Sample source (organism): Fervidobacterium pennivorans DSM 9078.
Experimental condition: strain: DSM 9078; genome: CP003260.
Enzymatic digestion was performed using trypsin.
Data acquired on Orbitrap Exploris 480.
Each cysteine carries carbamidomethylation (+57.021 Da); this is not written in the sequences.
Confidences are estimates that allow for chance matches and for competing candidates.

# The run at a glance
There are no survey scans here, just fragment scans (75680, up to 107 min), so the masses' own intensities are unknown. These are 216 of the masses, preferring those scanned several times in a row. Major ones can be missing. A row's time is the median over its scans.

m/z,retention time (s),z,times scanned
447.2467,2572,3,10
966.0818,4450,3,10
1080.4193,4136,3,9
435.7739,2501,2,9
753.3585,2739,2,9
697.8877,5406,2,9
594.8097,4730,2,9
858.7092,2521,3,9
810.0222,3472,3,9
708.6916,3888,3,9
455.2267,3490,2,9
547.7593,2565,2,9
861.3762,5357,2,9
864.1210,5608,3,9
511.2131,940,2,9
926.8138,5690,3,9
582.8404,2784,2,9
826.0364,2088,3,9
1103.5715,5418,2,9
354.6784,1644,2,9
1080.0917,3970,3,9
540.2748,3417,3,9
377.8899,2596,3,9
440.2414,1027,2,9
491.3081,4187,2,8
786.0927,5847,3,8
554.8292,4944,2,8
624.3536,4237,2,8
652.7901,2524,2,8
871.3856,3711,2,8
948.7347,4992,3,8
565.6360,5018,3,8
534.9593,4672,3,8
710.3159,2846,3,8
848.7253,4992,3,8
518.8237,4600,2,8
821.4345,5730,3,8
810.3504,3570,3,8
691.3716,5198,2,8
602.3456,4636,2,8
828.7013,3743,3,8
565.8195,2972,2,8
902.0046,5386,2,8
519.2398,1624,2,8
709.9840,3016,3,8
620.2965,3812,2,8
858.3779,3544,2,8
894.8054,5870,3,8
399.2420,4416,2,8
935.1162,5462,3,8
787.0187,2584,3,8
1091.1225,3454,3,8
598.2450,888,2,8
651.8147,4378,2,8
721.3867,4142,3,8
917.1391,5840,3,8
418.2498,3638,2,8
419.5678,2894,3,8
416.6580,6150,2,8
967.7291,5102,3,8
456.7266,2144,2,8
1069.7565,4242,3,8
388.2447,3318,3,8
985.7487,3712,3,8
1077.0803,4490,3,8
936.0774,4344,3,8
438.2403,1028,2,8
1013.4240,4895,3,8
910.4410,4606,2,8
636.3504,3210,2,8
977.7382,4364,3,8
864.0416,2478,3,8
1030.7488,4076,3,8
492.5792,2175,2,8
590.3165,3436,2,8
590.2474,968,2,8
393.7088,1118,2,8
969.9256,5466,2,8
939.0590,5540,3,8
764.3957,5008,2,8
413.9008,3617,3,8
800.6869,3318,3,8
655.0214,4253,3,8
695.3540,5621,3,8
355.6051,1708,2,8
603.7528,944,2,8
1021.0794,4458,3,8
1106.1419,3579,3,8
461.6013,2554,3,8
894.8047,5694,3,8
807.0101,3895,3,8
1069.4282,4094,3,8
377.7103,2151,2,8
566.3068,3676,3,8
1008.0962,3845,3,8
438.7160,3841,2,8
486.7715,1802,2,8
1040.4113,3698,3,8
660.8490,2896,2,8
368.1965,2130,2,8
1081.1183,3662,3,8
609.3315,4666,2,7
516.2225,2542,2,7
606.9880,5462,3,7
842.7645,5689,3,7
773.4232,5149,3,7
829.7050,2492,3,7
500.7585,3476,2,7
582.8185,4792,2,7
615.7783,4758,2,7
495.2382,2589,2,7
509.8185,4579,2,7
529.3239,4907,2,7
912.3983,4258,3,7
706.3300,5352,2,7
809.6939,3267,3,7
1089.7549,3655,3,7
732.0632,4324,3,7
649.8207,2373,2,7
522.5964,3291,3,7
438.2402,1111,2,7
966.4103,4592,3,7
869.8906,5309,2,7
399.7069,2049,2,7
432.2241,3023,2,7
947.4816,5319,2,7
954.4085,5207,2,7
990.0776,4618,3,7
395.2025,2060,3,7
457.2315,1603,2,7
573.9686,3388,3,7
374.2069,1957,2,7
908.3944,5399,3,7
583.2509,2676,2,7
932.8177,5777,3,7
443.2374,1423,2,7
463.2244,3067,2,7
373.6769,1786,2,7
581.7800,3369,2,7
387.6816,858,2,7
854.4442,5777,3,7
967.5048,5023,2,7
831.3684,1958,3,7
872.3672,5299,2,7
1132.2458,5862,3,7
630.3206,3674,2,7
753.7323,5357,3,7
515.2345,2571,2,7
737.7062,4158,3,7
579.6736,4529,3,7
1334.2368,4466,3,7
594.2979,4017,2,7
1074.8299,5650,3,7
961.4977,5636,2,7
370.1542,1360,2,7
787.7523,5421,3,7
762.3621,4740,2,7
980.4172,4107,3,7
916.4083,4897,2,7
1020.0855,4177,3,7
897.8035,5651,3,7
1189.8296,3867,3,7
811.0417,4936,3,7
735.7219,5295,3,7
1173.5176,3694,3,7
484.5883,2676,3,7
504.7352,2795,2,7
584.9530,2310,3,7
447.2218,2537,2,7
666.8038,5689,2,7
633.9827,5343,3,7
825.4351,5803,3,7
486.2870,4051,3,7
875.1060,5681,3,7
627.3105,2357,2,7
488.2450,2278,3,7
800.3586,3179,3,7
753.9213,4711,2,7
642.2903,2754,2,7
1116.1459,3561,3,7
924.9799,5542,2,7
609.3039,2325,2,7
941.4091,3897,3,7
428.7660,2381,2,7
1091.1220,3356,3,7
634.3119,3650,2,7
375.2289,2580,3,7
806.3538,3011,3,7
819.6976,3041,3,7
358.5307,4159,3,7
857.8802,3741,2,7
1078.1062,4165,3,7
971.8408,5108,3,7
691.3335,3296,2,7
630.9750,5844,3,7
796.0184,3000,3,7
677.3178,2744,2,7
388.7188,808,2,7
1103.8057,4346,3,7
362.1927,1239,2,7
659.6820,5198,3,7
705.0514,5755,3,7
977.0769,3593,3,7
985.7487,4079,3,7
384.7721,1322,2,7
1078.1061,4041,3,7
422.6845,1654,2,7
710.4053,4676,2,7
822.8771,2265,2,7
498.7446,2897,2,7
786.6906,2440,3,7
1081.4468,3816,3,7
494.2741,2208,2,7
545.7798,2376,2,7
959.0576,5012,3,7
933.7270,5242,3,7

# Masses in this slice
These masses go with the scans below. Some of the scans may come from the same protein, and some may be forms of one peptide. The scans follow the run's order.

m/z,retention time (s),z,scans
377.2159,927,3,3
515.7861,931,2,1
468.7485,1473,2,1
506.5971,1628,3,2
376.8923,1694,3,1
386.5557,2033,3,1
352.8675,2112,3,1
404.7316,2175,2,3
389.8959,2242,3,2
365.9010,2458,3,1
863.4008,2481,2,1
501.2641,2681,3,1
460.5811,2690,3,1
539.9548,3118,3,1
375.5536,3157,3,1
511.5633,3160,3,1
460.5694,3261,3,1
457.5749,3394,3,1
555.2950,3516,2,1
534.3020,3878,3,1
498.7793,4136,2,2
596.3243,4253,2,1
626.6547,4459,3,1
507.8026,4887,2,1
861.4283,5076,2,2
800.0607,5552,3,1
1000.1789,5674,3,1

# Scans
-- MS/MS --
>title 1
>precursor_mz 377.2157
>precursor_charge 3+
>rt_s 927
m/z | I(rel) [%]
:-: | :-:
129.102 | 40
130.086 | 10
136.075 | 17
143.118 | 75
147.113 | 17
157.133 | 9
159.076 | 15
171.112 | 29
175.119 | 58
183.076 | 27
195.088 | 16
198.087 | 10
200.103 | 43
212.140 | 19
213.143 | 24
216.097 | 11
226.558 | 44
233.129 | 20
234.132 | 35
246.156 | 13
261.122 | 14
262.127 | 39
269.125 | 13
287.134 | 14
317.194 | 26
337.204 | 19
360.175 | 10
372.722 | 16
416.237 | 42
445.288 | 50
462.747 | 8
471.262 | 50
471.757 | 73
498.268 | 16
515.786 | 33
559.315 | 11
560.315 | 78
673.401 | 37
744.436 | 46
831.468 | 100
Assigned peaks: [(175.119, "y1"), (246.156, "y2"), (317.194, "y3"), (445.288, "y4"), (560.315, "y5"), (673.401, "y6"), (337.204, "y6²⁺"), (744.436, "y7"), (372.722, "y7²⁺"), (831.468, "y8"), (416.237, "y8²⁺"), (515.786, "y10²⁺"), (171.112, "b2"), (471.262, "y9-H2O²⁺"), (471.757, "y9-NH3²⁺"), (143.118, "a2"), (159.076, "int. SA"), (198.087, "int. QS-H2O"), (200.103, "int. AQ"), (216.097, "int. QS"), (269.125, "int. AQS-H2O"), (287.134, "int. AQS")]
Best match: VAQSAIDKAAR
Probability correct: 99%

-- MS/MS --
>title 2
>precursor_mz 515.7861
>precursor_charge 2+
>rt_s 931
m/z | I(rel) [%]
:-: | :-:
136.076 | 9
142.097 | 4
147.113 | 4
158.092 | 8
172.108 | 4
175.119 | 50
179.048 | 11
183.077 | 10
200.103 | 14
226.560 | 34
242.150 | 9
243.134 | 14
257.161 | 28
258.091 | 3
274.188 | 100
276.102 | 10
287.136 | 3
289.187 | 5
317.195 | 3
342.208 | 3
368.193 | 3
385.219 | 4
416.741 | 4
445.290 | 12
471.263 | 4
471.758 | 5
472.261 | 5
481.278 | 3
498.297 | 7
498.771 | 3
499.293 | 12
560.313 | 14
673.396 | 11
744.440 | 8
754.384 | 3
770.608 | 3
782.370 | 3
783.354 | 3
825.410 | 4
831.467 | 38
Relative to scan 1, the neutral mass is about 99.07 Da lighter. Recurring here: scan 1's y1, y3, y4, y5, y6, y7 and y8.
Assigned peaks: [(175.119, "y1"), (317.195, "y3"), (445.290, "y4"), (560.313, "y5"), (673.396, "y6"), (744.440, "y7"), (831.467, "y8"), (200.103, "b2"), (287.136, "b3"), (471.263, "b5"), (158.092, "y1-NH3"), (471.758, "y9-NH3²⁺"), (183.077, "b2-NH3"), (172.108, "a2"), (472.261, "y9-NH3²⁺ isotope")]
Best match: AQSAIDKAAR
Probability correct: 99%

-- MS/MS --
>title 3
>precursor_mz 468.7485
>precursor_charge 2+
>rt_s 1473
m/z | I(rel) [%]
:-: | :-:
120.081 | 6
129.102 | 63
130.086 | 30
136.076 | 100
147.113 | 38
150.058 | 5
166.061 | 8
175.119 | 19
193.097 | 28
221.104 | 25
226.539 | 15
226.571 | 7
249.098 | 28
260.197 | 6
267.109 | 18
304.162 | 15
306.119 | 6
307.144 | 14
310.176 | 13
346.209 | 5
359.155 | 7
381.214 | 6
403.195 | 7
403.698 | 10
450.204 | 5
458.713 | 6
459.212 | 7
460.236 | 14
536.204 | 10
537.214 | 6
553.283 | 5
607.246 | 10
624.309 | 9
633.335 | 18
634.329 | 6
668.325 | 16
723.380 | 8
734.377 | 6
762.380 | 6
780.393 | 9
Assigned peaks: no assignments
Best match: unidentified

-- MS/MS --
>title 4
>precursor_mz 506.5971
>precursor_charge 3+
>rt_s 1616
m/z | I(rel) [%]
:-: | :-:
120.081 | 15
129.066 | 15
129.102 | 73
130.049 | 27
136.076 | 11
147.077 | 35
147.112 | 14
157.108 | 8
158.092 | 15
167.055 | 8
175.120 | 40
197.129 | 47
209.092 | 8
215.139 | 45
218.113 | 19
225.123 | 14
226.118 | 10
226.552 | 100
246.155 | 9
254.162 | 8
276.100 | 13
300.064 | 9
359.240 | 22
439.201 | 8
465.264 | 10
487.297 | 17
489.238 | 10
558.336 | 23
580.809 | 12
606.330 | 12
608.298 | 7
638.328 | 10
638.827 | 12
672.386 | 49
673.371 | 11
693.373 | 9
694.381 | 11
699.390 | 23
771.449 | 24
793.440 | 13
Assigned peaks: [(175.120, "y1"), (246.155, "y2"), (359.240, "y3"), (487.297, "y4"), (558.336, "y5"), (672.386, "y6"), (771.449, "y7"), (580.809, "y10²⁺"), (638.328, "y11²⁺"), (157.108, "y1-H2O"), (158.092, "y1-NH3"), (606.330, "y11-CH4SO²⁺"), (225.123, "b2-H2O"), (215.139, "a2"), (638.827, "y11²⁺ isotope")]
Best match: EIDM[+15.9949]NKVNAQLAR
Probability correct: 99%

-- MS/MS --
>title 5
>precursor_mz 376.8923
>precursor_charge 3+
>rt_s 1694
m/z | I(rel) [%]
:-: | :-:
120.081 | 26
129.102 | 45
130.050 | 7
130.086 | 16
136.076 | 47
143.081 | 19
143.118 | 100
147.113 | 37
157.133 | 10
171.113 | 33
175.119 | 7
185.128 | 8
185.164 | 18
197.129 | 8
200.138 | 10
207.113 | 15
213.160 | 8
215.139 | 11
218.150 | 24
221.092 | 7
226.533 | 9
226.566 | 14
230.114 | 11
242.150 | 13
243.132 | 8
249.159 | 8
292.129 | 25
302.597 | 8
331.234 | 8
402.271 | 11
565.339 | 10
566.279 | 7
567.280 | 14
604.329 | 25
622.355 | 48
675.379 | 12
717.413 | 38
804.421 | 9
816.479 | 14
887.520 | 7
Assigned peaks: [(147.113, "y1"), (604.329, "y5"), (717.413, "y6"), (816.479, "y7"), (887.520, "y8"), (171.113, "b2"), (242.150, "b3"), (129.102, "y1-H2O"), (130.086, "y1-NH3"), (143.118, "a2")]
Best match: AVAAVLEEAKK
Probability correct: 98%

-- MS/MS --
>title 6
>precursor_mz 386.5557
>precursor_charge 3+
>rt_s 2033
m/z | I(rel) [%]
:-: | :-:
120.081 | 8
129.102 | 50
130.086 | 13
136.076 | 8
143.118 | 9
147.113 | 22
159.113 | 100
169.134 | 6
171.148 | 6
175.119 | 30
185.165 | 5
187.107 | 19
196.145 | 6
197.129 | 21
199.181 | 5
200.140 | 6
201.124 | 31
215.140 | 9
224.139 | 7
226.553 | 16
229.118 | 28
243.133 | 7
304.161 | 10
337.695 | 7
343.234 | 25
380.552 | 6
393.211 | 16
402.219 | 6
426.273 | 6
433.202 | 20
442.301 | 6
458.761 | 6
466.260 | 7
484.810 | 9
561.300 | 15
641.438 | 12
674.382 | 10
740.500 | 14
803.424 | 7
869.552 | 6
Assigned peaks: [(175.119, "y1"), (304.161, "y2"), (433.202, "y3"), (561.300, "y4"), (674.382, "y5"), (337.695, "y5²⁺"), (803.424, "y6"), (402.219, "y6²⁺"), (458.761, "y7²⁺"), (393.211, "y6-H2O²⁺"), (224.139, "b2-H2O"), (466.260, "b4-H2O"), (380.552, "parent-H2O³⁺")]
Best match: QLIELKEER
Probability correct: 99%
Likely also present: SVVEVAKVPVK/3 at m/z 385.58, with y1 147.113, b2 187.107, y3 343.234, y4 442.301, y6 641.438, y7 740.500

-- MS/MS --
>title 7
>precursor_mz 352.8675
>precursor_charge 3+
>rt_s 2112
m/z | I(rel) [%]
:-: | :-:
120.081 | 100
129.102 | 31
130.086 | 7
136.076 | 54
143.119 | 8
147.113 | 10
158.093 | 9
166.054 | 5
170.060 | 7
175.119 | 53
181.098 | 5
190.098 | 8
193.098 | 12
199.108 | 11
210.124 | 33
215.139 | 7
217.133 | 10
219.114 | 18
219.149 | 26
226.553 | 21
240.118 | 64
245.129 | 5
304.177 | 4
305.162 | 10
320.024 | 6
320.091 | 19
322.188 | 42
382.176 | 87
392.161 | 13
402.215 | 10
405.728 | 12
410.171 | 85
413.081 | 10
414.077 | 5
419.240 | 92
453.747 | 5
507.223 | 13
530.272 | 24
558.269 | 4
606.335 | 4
Assigned peaks: [(147.113, "y1"), (405.728, "y6²⁺"), (129.102, "y1-H2O"), (130.086, "y1-NH3"), (219.149, "a2"), (120.081, "F immonium"), (136.076, "Y immonium")]
Best match: FVPQKYFK
Probability correct: 90%

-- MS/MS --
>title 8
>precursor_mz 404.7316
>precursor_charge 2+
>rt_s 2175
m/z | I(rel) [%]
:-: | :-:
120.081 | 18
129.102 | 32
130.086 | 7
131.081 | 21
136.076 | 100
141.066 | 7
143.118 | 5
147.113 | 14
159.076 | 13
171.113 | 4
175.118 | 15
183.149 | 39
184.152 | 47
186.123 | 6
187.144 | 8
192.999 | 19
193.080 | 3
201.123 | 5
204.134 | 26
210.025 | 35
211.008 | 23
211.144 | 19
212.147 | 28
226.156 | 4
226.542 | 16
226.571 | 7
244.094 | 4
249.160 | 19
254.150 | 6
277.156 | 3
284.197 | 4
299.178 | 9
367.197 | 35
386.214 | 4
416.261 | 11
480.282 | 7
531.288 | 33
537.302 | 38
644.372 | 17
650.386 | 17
Assigned peaks: no assignments
Best match: unknown

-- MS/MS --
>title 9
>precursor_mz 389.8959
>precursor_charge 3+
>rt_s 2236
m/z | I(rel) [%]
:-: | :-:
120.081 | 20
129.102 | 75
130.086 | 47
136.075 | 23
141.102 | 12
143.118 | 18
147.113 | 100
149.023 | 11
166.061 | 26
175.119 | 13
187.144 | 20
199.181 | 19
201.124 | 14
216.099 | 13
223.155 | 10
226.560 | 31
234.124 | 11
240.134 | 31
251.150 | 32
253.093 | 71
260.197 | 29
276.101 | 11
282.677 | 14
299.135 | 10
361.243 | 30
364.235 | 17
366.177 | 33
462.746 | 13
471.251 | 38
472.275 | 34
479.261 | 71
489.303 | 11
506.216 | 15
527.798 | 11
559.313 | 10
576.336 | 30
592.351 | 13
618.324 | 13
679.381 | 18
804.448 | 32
Assigned peaks: [(147.113, "y1"), (260.197, "y2"), (361.243, "y3"), (489.303, "y4"), (576.336, "y5"), (804.448, "y7"), (471.251, "y8²⁺"), (527.798, "y9²⁺"), (364.235, "b3"), (479.261, "b4"), (240.134, "b4²⁺"), (592.351, "b5"), (679.381, "b6"), (129.102, "y1-H2O"), (130.086, "y1-NH3"), (472.275, "y4-NH3"), (559.313, "y5-NH3"), (462.746, "y8-NH3²⁺"), (199.181, "a2"), (201.124, "int. IS"), (216.099, "int. SQ"), (223.155, "int. IH-CO"), (251.150, "int. IH"), (253.093, "int. HD"), (366.177, "int. IHD")]
Best match: LIHDISQTLK
Probability correct: 99%

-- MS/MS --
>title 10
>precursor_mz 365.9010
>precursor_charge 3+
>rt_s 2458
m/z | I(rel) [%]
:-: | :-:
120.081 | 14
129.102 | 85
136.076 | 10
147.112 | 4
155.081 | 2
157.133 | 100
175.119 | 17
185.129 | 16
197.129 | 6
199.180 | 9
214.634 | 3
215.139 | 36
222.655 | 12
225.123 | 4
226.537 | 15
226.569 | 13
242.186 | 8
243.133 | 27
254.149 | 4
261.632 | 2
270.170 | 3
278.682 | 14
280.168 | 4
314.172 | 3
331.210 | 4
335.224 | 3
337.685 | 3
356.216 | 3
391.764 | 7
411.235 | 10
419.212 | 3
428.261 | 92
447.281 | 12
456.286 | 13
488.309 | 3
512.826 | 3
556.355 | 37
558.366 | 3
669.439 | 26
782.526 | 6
Assigned peaks: [(175.119, "y1"), (331.210, "y3"), (428.261, "y4"), (214.634, "y4²⁺"), (556.355, "y5"), (278.682, "y5²⁺"), (669.439, "y6"), (335.224, "y6²⁺"), (782.526, "y7"), (391.764, "y7²⁺"), (456.286, "y8²⁺"), (512.826, "y9²⁺"), (185.129, "b2"), (314.172, "b3"), (411.235, "y4-NH3"), (270.170, "y5-NH3²⁺"), (447.281, "y8-H2O²⁺"), (157.133, "a2"), (155.081, "int. PG"), (215.139, "int. IE-CO"), (225.123, "int. IE-H2O"), (242.186, "int. IK"), (243.133, "int. IE"), (254.149, "int. PGV"), (356.216, "int. IEL")]
Best match: AIELIKPGVR
Probability correct: 99%

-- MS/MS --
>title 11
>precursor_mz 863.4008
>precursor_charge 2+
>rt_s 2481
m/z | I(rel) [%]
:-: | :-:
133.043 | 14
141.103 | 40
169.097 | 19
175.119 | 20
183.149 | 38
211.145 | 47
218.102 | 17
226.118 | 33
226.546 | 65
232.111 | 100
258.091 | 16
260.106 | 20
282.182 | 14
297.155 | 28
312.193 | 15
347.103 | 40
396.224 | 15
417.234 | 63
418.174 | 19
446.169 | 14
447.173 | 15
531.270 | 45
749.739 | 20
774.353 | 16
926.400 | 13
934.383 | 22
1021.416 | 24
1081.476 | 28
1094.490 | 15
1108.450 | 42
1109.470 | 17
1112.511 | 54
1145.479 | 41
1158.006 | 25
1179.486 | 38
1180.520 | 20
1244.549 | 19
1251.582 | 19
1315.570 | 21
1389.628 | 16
Assigned peaks: no assignments
Best match: unassigned

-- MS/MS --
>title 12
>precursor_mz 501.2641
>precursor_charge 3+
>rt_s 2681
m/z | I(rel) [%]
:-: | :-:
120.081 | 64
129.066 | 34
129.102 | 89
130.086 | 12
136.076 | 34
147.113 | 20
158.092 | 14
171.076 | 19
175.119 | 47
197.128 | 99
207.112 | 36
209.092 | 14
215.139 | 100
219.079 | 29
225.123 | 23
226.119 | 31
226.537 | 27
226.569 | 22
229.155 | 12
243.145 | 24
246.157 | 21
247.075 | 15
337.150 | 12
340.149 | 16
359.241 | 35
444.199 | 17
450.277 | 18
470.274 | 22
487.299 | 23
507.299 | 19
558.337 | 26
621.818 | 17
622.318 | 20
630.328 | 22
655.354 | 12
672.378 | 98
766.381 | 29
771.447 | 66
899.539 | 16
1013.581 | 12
Compared with scan 4, this peptide measures about 16.00 Da lighter. Shared peaks include that scan's y1, y2, y3, y4, y5, y6 and y7. Moved by the same mass, divided by the ion's charge: that scan's y11²⁺ to 630.328.
Assigned peaks: [(175.119, "y1"), (246.157, "y2"), (359.241, "y3"), (487.299, "y4"), (558.337, "y5"), (672.378, "y6"), (771.447, "y7"), (899.539, "y8"), (450.277, "y8²⁺"), (1013.581, "y9"), (507.299, "y9²⁺"), (630.328, "y11²⁺"), (158.092, "y1-NH3"), (470.274, "y4-NH3"), (655.354, "y6-NH3"), (621.818, "y11-NH3²⁺"), (225.123, "b2-H2O"), (340.149, "b3-H2O"), (215.139, "a2"), (219.079, "int. DM-CO"), (243.145, "int. NK"), (247.075, "int. DM"), (622.318, "y11-NH3²⁺ isotope")]
Best match: EIDMNKVNAQLAR
Probability correct: 99%

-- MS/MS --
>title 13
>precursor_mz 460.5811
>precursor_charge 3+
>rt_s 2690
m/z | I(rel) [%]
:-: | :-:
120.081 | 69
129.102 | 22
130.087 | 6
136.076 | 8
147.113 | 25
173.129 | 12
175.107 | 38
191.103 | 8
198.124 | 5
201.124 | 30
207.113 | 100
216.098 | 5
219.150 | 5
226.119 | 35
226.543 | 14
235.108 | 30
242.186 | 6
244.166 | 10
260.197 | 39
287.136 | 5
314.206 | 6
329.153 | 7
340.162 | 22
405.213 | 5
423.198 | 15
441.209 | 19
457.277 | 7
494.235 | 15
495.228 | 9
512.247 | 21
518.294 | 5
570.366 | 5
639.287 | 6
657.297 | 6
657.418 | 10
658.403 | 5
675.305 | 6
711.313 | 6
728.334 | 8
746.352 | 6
Assigned peaks: [(405.213, "y3"), (518.294, "y4"), (287.136, "y2-NH3"), (120.081, "F immonium")]
Best match: NRITFTEITER
Probability correct: 60%

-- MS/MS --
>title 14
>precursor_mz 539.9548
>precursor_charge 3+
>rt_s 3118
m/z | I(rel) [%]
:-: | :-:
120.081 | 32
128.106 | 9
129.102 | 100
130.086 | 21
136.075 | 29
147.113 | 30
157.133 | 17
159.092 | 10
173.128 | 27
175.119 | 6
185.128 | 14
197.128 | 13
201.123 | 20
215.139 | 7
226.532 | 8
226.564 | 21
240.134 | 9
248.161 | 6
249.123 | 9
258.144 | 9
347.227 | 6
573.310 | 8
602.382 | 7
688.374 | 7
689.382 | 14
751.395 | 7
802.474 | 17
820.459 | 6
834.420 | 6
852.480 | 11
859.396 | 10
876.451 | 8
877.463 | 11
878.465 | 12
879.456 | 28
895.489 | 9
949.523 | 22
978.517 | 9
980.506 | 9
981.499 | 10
Assigned peaks: [(147.113, "y1"), (859.396, "b7"), (129.102, "y1-H2O"), (130.086, "y1-NH3"), (258.144, "y2-H2O"), (688.374, "y11-H2O²⁺"), (197.128, "a2"), (136.075, "Y immonium")]
Best match: [-17.0265]-QLGERYEKLEIEK
Probability correct: 60%

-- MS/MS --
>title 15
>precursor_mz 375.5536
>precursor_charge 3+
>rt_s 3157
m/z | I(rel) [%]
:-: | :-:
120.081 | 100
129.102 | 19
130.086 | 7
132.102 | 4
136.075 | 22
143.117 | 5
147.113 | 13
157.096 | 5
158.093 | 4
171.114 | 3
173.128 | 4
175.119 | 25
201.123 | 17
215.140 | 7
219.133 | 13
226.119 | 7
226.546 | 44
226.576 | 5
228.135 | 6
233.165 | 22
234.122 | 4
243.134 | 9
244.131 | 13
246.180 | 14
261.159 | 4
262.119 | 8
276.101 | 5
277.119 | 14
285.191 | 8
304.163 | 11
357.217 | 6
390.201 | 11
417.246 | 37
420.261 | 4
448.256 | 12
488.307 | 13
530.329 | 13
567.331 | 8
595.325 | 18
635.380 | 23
Assigned peaks: [(175.119, "y1"), (304.163, "y2"), (417.246, "y3"), (530.329, "y4"), (285.191, "b3"), (448.256, "b4"), (595.325, "b5"), (158.093, "y1-NH3"), (420.261, "a4"), (567.331, "a5"), (129.102, "int. GV-CO"), (157.096, "int. GV"), (215.140, "int. IE-CO"), (233.165, "int. FI-CO"), (243.134, "int. IE"), (261.159, "int. FI"), (120.081, "F immonium"), (136.075, "Y immonium")]
Best match: KGVYFIIER
Probability correct: 99%

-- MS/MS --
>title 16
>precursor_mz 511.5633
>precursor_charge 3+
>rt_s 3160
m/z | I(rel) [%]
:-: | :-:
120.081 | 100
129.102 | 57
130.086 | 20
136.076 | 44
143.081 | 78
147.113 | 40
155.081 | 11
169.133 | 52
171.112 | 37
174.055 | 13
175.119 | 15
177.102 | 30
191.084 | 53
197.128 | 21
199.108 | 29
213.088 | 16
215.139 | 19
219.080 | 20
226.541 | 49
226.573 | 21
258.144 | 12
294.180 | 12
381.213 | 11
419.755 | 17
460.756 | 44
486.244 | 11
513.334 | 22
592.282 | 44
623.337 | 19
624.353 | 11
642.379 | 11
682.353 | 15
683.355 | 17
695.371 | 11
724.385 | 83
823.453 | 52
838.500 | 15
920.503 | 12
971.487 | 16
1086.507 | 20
Assigned peaks: [(147.113, "y1"), (695.371, "y5"), (971.487, "y7"), (486.244, "y7²⁺"), (1086.507, "y8"), (592.282, "y9²⁺"), (219.080, "b2"), (129.102, "y1-H2O"), (130.086, "y1-NH3"), (258.144, "y2-H2O"), (191.084, "a2"), (120.081, "F immonium"), (136.076, "Y immonium")]
Best match: SMMPDFEKYQEK
Probability correct: 99%
Likely also present: TPVTLESFK/2 at m/z 511.28, with b2 199.108, y2 294.180, y3 381.213, y5 623.337, y6 724.385, y7 823.453, y8 920.503

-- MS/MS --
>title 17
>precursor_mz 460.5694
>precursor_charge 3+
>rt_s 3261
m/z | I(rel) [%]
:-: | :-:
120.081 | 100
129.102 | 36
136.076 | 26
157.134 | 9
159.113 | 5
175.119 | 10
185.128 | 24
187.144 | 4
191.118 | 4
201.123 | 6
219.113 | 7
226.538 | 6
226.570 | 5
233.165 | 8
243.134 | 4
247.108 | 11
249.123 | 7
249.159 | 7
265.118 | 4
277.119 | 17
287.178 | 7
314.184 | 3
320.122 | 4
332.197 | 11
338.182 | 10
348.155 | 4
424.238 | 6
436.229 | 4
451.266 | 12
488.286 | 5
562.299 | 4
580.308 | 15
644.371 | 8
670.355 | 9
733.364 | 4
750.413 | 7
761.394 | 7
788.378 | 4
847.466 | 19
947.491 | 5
Assigned peaks: [(761.394, "y7"), (947.491, "y9"), (320.122, "b3"), (129.102, "y1-H2O"), (120.081, "F immonium")]
Best match: FGDISVASFHATK
Probability correct: 90%

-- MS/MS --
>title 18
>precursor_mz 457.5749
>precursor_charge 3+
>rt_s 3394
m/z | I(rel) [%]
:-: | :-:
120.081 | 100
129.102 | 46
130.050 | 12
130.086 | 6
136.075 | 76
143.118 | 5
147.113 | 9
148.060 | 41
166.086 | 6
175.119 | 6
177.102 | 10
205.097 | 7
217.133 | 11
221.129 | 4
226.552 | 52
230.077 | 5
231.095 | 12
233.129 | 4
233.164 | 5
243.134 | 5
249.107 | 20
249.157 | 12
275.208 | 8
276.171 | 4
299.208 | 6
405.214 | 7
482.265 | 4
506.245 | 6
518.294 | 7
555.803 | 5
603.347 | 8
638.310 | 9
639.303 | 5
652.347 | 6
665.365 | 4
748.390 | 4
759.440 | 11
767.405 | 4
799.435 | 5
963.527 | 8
Assigned peaks: [(147.113, "y1"), (275.208, "y2"), (603.347, "y5"), (759.440, "y7"), (963.527, "y9"), (482.265, "y9²⁺"), (555.803, "y10²⁺"), (129.102, "y1-H2O"), (130.086, "y1-NH3"), (233.129, "a2"), (177.102, "int. FG-CO"), (205.097, "int. FG"), (230.077, "int. DN"), (120.081, "F immonium"), (136.075, "Y immonium")]
Best match: YPFGFGVDNVKK
Probability correct: 99%

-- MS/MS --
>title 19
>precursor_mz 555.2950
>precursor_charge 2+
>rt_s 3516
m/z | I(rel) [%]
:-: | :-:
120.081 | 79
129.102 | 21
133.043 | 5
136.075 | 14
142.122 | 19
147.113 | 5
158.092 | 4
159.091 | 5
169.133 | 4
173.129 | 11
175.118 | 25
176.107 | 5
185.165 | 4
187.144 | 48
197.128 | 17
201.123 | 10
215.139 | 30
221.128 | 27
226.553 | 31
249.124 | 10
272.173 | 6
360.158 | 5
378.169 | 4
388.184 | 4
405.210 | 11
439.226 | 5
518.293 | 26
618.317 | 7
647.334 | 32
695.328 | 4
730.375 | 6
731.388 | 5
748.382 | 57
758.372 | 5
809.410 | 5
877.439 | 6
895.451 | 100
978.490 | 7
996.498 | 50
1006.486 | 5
Assigned peaks: [(175.118, "y1"), (405.210, "y3"), (518.293, "y4"), (647.334, "y5"), (748.382, "y6"), (895.451, "y7"), (996.498, "y8"), (215.139, "b2"), (158.092, "y1-NH3"), (388.184, "y3-NH3"), (730.375, "y6-H2O"), (877.439, "y7-H2O"), (439.226, "y7-H2O²⁺"), (978.490, "y8-H2O"), (197.128, "b2-H2O"), (187.144, "a2"), (221.128, "int. TF-CO"), (249.124, "int. TF"), (120.081, "F immonium")]
Best match: ITFTEITER
Probability correct: 99%

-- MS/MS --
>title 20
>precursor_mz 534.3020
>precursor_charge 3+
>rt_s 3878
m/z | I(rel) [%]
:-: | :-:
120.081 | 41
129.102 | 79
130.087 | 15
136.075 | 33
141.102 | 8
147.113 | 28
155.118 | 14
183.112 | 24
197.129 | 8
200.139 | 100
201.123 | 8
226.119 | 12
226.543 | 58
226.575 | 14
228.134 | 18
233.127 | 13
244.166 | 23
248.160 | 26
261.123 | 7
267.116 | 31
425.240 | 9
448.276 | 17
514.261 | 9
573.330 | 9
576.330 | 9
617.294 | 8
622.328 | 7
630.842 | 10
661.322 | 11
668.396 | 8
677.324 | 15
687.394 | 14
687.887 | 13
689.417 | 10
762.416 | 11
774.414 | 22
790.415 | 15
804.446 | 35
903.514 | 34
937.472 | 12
Assigned peaks: [(147.113, "y1"), (248.160, "y2"), (448.276, "y4"), (576.330, "y5"), (689.417, "y6"), (804.446, "y7"), (903.514, "y8"), (573.330, "y10²⁺"), (630.842, "y11²⁺"), (228.134, "b2"), (129.102, "y1-H2O"), (130.087, "y1-NH3"), (622.328, "y11-NH3²⁺"), (200.139, "a2")]
Best match: NLLDNKVDLQSITK
Probability correct: 99%

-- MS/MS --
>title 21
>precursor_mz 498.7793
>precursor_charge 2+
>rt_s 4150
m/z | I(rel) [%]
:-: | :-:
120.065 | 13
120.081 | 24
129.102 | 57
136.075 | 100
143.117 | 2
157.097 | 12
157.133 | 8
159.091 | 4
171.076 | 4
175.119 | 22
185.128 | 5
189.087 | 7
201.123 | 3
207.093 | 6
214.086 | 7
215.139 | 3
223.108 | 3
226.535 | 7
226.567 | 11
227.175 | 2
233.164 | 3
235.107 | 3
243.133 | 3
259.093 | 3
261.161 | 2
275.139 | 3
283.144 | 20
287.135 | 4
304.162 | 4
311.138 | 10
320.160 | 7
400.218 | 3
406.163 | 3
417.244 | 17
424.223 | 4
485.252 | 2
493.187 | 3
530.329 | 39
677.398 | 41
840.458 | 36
Compared with scan 15, the neutral mass is about 128.09 Da lighter. Recurring here: that scan's y1, y2, y3 and y4. Shifted by that mass: that scan's b3 to 157.097 (b2 here), b4 to 320.160 (b3 here).
Assigned peaks: [(175.119, "y1"), (304.162, "y2"), (417.244, "y3"), (530.329, "y4"), (677.398, "y5"), (840.458, "y6"), (157.097, "b2"), (320.160, "b3"), (287.135, "y2-NH3"), (400.218, "y3-NH3"), (129.102, "a2"), (215.139, "int. IE-CO"), (227.175, "int. II"), (233.164, "int. FI-CO"), (243.133, "int. IE"), (261.161, "int. FI"), (283.144, "int. YF-CO"), (311.138, "int. YF"), (424.223, "int. YFI"), (120.081, "F immonium"), (136.075, "Y immonium")]
Best match: GVYFIIER
Probability correct: 99%

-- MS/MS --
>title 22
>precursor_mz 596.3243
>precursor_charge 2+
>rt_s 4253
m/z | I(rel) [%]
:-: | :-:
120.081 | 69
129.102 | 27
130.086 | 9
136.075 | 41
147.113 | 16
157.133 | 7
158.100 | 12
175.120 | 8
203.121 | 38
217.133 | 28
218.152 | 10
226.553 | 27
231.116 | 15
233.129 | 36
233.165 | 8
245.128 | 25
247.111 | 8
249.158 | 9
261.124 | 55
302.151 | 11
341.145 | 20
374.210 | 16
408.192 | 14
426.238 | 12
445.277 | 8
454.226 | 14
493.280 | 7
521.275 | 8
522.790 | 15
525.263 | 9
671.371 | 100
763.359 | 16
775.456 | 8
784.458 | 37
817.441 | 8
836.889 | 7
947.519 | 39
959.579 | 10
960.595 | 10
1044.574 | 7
Assigned peaks: [(147.113, "y1"), (218.152, "y2"), (445.277, "y4"), (671.371, "y6"), (784.458, "y7"), (947.519, "y8"), (1044.574, "y9"), (522.790, "y9²⁺"), (245.128, "b2"), (408.192, "b3"), (521.275, "b4"), (129.102, "y1-H2O"), (130.086, "y1-NH3"), (217.133, "a2"), (493.280, "a4"), (233.129, "int. PY-CO"), (261.124, "int. PY"), (341.145, "int. PEN"), (374.210, "int. PYL"), (454.226, "int. LPEN"), (120.081, "F immonium"), (136.075, "Y immonium")]
Best match: FPYLPENIAK
Probability correct: 99%

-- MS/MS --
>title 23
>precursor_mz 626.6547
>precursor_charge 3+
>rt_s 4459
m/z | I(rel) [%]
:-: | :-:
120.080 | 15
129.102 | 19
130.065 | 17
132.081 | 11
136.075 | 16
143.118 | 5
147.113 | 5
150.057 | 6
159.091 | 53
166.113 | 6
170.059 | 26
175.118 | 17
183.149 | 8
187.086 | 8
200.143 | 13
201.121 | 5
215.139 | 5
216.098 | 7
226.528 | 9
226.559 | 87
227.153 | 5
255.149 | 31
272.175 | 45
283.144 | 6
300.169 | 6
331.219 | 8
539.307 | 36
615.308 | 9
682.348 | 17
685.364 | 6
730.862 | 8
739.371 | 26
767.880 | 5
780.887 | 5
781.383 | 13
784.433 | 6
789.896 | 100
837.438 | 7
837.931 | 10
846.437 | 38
Assigned peaks: [(175.118, "y1"), (331.219, "y2"), (166.113, "y2²⁺"), (539.307, "y8²⁺"), (682.348, "y11²⁺"), (739.371, "y12²⁺"), (789.896, "y13²⁺"), (846.437, "y14²⁺"), (300.169, "b2"), (685.364, "y5-NH3"), (784.433, "y6-NH3"), (730.862, "y12-NH3²⁺"), (780.887, "y13-H2O²⁺"), (781.383, "y13-NH3²⁺"), (837.438, "y14-H2O²⁺"), (837.931, "y14-NH3²⁺"), (272.175, "a2"), (215.139, "int. LT"), (216.098, "int. TN"), (136.075, "Y immonium"), (159.091, "W immonium")]
Best match: WLTNNGDYLVELERR
Probability correct: 99%

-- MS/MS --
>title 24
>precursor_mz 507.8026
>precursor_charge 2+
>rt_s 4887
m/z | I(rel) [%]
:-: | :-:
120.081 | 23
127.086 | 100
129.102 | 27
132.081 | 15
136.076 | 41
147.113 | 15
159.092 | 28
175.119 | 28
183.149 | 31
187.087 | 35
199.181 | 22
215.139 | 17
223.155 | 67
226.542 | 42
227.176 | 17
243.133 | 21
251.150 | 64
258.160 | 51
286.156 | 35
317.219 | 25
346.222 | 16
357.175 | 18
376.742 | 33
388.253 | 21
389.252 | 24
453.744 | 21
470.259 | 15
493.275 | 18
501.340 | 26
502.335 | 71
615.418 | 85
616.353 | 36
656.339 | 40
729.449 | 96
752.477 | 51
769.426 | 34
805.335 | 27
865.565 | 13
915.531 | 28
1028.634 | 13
Assigned peaks: [(147.113, "y1"), (317.219, "y3"), (388.253, "y4"), (501.340, "y5"), (729.449, "y7"), (915.531, "y8"), (286.156, "b2"), (129.102, "y1-H2O"), (258.160, "a2"), (357.175, "int. DIAG"), (159.092, "W immonium")]
Best match: VWIDIAGLK
Probability correct: 99%
Likely also present: HLIEYLHLLTLR/3 at m/z 507.64, with y1 175.119, b2 251.150, y3 389.252, b4 493.275, y4 502.335, y5 615.418, b5 656.339, y6 752.477, b6 769.426, y7 865.565

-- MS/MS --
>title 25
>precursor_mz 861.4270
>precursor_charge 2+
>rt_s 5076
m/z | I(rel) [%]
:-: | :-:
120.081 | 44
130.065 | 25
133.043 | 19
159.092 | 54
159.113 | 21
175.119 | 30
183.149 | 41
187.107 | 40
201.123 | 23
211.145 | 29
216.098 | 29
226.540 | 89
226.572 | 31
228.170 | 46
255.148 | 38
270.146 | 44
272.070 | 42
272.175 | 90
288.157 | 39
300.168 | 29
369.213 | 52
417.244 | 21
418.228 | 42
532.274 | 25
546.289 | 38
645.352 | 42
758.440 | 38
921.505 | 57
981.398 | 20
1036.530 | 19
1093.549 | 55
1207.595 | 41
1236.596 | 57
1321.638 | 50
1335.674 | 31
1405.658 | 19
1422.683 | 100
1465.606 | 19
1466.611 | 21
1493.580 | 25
Assigned peaks: [(175.119, "y1"), (417.244, "y3"), (546.289, "y4"), (645.352, "y5"), (758.440, "y6"), (921.505, "y7"), (1036.530, "y8"), (1093.549, "y9"), (1207.595, "y10"), (1321.638, "y11"), (1422.683, "y12"), (300.168, "b2"), (1405.658, "y12-NH3"), (272.175, "a2"), (216.098, "int. TN"), (159.092, "W immonium")]
Best match: WLTNNGDYLVELER
Probability correct: 99%

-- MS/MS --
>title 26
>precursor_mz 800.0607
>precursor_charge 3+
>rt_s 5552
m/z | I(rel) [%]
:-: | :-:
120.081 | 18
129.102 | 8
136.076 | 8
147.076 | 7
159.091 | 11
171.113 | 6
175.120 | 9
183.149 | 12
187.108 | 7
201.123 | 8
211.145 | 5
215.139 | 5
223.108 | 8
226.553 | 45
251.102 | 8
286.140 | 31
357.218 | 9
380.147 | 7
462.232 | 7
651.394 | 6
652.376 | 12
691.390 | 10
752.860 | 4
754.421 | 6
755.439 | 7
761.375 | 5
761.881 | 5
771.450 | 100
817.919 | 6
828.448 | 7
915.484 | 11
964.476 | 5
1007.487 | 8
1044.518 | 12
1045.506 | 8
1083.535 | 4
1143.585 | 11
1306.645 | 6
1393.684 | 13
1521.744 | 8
Assigned peaks: [(175.120, "y1"), (691.390, "y6"), (828.448, "y7"), (915.484, "y8"), (1044.518, "y9"), (1143.585, "y10"), (1306.645, "y11"), (1393.684, "y12"), (1521.744, "y13"), (761.375, "y13²⁺"), (817.919, "y14²⁺"), (1007.487, "y17²⁺"), (171.113, "b2"), (286.140, "b3"), (752.860, "y13-NH3²⁺"), (380.147, "int. SYE"), (120.081, "F immonium"), (136.076, "Y immonium"), (761.881, "y13²⁺ isotope")]
Best match: LGDVSYEIQSYVESHGFNVVR
Probability correct: 99%

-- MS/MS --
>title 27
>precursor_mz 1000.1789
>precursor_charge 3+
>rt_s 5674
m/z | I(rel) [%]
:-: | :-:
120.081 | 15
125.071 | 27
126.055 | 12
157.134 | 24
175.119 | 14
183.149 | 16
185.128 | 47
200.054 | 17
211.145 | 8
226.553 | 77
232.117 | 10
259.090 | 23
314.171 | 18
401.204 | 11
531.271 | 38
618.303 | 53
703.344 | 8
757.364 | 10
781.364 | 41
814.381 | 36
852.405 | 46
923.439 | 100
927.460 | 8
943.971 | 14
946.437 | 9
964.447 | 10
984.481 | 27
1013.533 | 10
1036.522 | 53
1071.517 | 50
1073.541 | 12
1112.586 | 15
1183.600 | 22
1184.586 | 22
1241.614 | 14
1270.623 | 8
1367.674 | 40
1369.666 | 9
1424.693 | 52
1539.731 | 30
Assigned peaks: no assignments
Best match: no peptide assigned
Part of the spectrum fits: ALEFDGPSFIAAYSPCVR/2 at m/z 1000.48, with y1 175.119, b2 185.128, b3 314.171, y4 531.271, y5 618.303, y6 781.364, y7 852.405, y8 923.439, b9 964.447, y9 1036.522, y10 1183.600, y11 1270.623, y12 1367.674, y13 1424.693, y14 1539.731

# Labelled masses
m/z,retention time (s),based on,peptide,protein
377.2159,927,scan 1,VAQSAIDKAAR,rpsT
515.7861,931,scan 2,AQSAIDKAAR,rpsT
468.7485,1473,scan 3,unassigned,-
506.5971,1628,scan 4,EIDM[+15.9949]NKVNAQLAR,topA
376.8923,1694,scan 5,AVAAVLEEAKK,map
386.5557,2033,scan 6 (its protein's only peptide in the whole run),QLIELKEER,Glycosyltransferase (H9UBY6) (rests on one peptide)
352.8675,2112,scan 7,FVPQKYFK,topA
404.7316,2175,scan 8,unassigned,-
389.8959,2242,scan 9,LIHDISQTLK,Stage II sporulation protein E (SpoIIE) (H9UBS9)
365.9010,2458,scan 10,AIELIKPGVR,map
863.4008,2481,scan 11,unassigned,-
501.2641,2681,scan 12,EIDMNKVNAQLAR,topA
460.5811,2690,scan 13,NRITFTEITER (uncertain),"topA, if the peptide is right"
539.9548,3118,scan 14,[-17.0265]-QLGERYEKLEIEK (uncertain),"protein-glutamate methylesterase (H9UD13), if the peptide is right"
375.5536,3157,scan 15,KGVYFIIER,protein-glutamate methylesterase (H9UD13)
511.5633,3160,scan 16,SMMPDFEKYQEK,PLP-dependent enzyme possibly involved in cell wall biogenesis (H9U9T3)
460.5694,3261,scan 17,FGDISVASFHATK,PLP-dependent enzyme possibly involved in cell wall biogenesis (H9U9T3)
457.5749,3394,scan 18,YPFGFGVDNVKK,Stage II sporulation protein E (SpoIIE) (H9UBS9)
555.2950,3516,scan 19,ITFTEITER,topA
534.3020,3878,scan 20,NLLDNKVDLQSITK,Stage II sporulation protein E (SpoIIE) (H9UBS9)
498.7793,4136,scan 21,GVYFIIER,protein-glutamate methylesterase (H9UD13)
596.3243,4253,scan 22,FPYLPENIAK,protein-glutamate methylesterase (H9UD13)
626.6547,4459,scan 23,WLTNNGDYLVELERR,PLP-dependent enzyme possibly involved in cell wall biogenesis (H9U9T3)
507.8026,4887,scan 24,VWIDIAGLK,topA
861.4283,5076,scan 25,WLTNNGDYLVELER,PLP-dependent enzyme possibly involved in cell wall biogenesis (H9U9T3)
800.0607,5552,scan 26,LGDVSYEIQSYVESHGFNVVR,map
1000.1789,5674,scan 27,unassigned,-

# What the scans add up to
- Scans 1 and 2: 2 peptides of Small ribosomal subunit protein bS20 (rpsT, H9UAG1). These scans cover residues 54-64 of its 96 residues.
- Scans 4, 7, 12, 19 and 24: 4 peptides of DNA topoisomerase 1 (topA, H9UCV5). These scans cover residues 137-145, 156-168 and 214-230 of its 706 residues. Scan 13 may belong here too.
- Scans 5, 10 and 26: 3 peptides of Methionine aminopeptidase (map, H9UD75). These scans cover residues 19-29 and 134-164 of its 249 residues.
- Scans 9, 18 and 20: 3 peptides of Stage II sporulation protein E (SpoIIE) (Ferpe_0858, H9UBS9). These scans cover residues 166-177, 181-194 and 359-368 of its 379 residues.
- Scans 15, 21 and 22: 3 peptides of protein-glutamate methylesterase (Ferpe_1329, H9UD13). These scans cover residues 142-150 and 154-163 of its 197 residues. Scan 14 may belong here too.
- Scans 16, 17, 23 and 25: 4 peptides of PLP-dependent enzyme possibly involved in cell wall biogenesis (Ferpe_0116, H9U9T3). These scans cover residues 7-18, 27-41 and 170-182 of its 359 residues.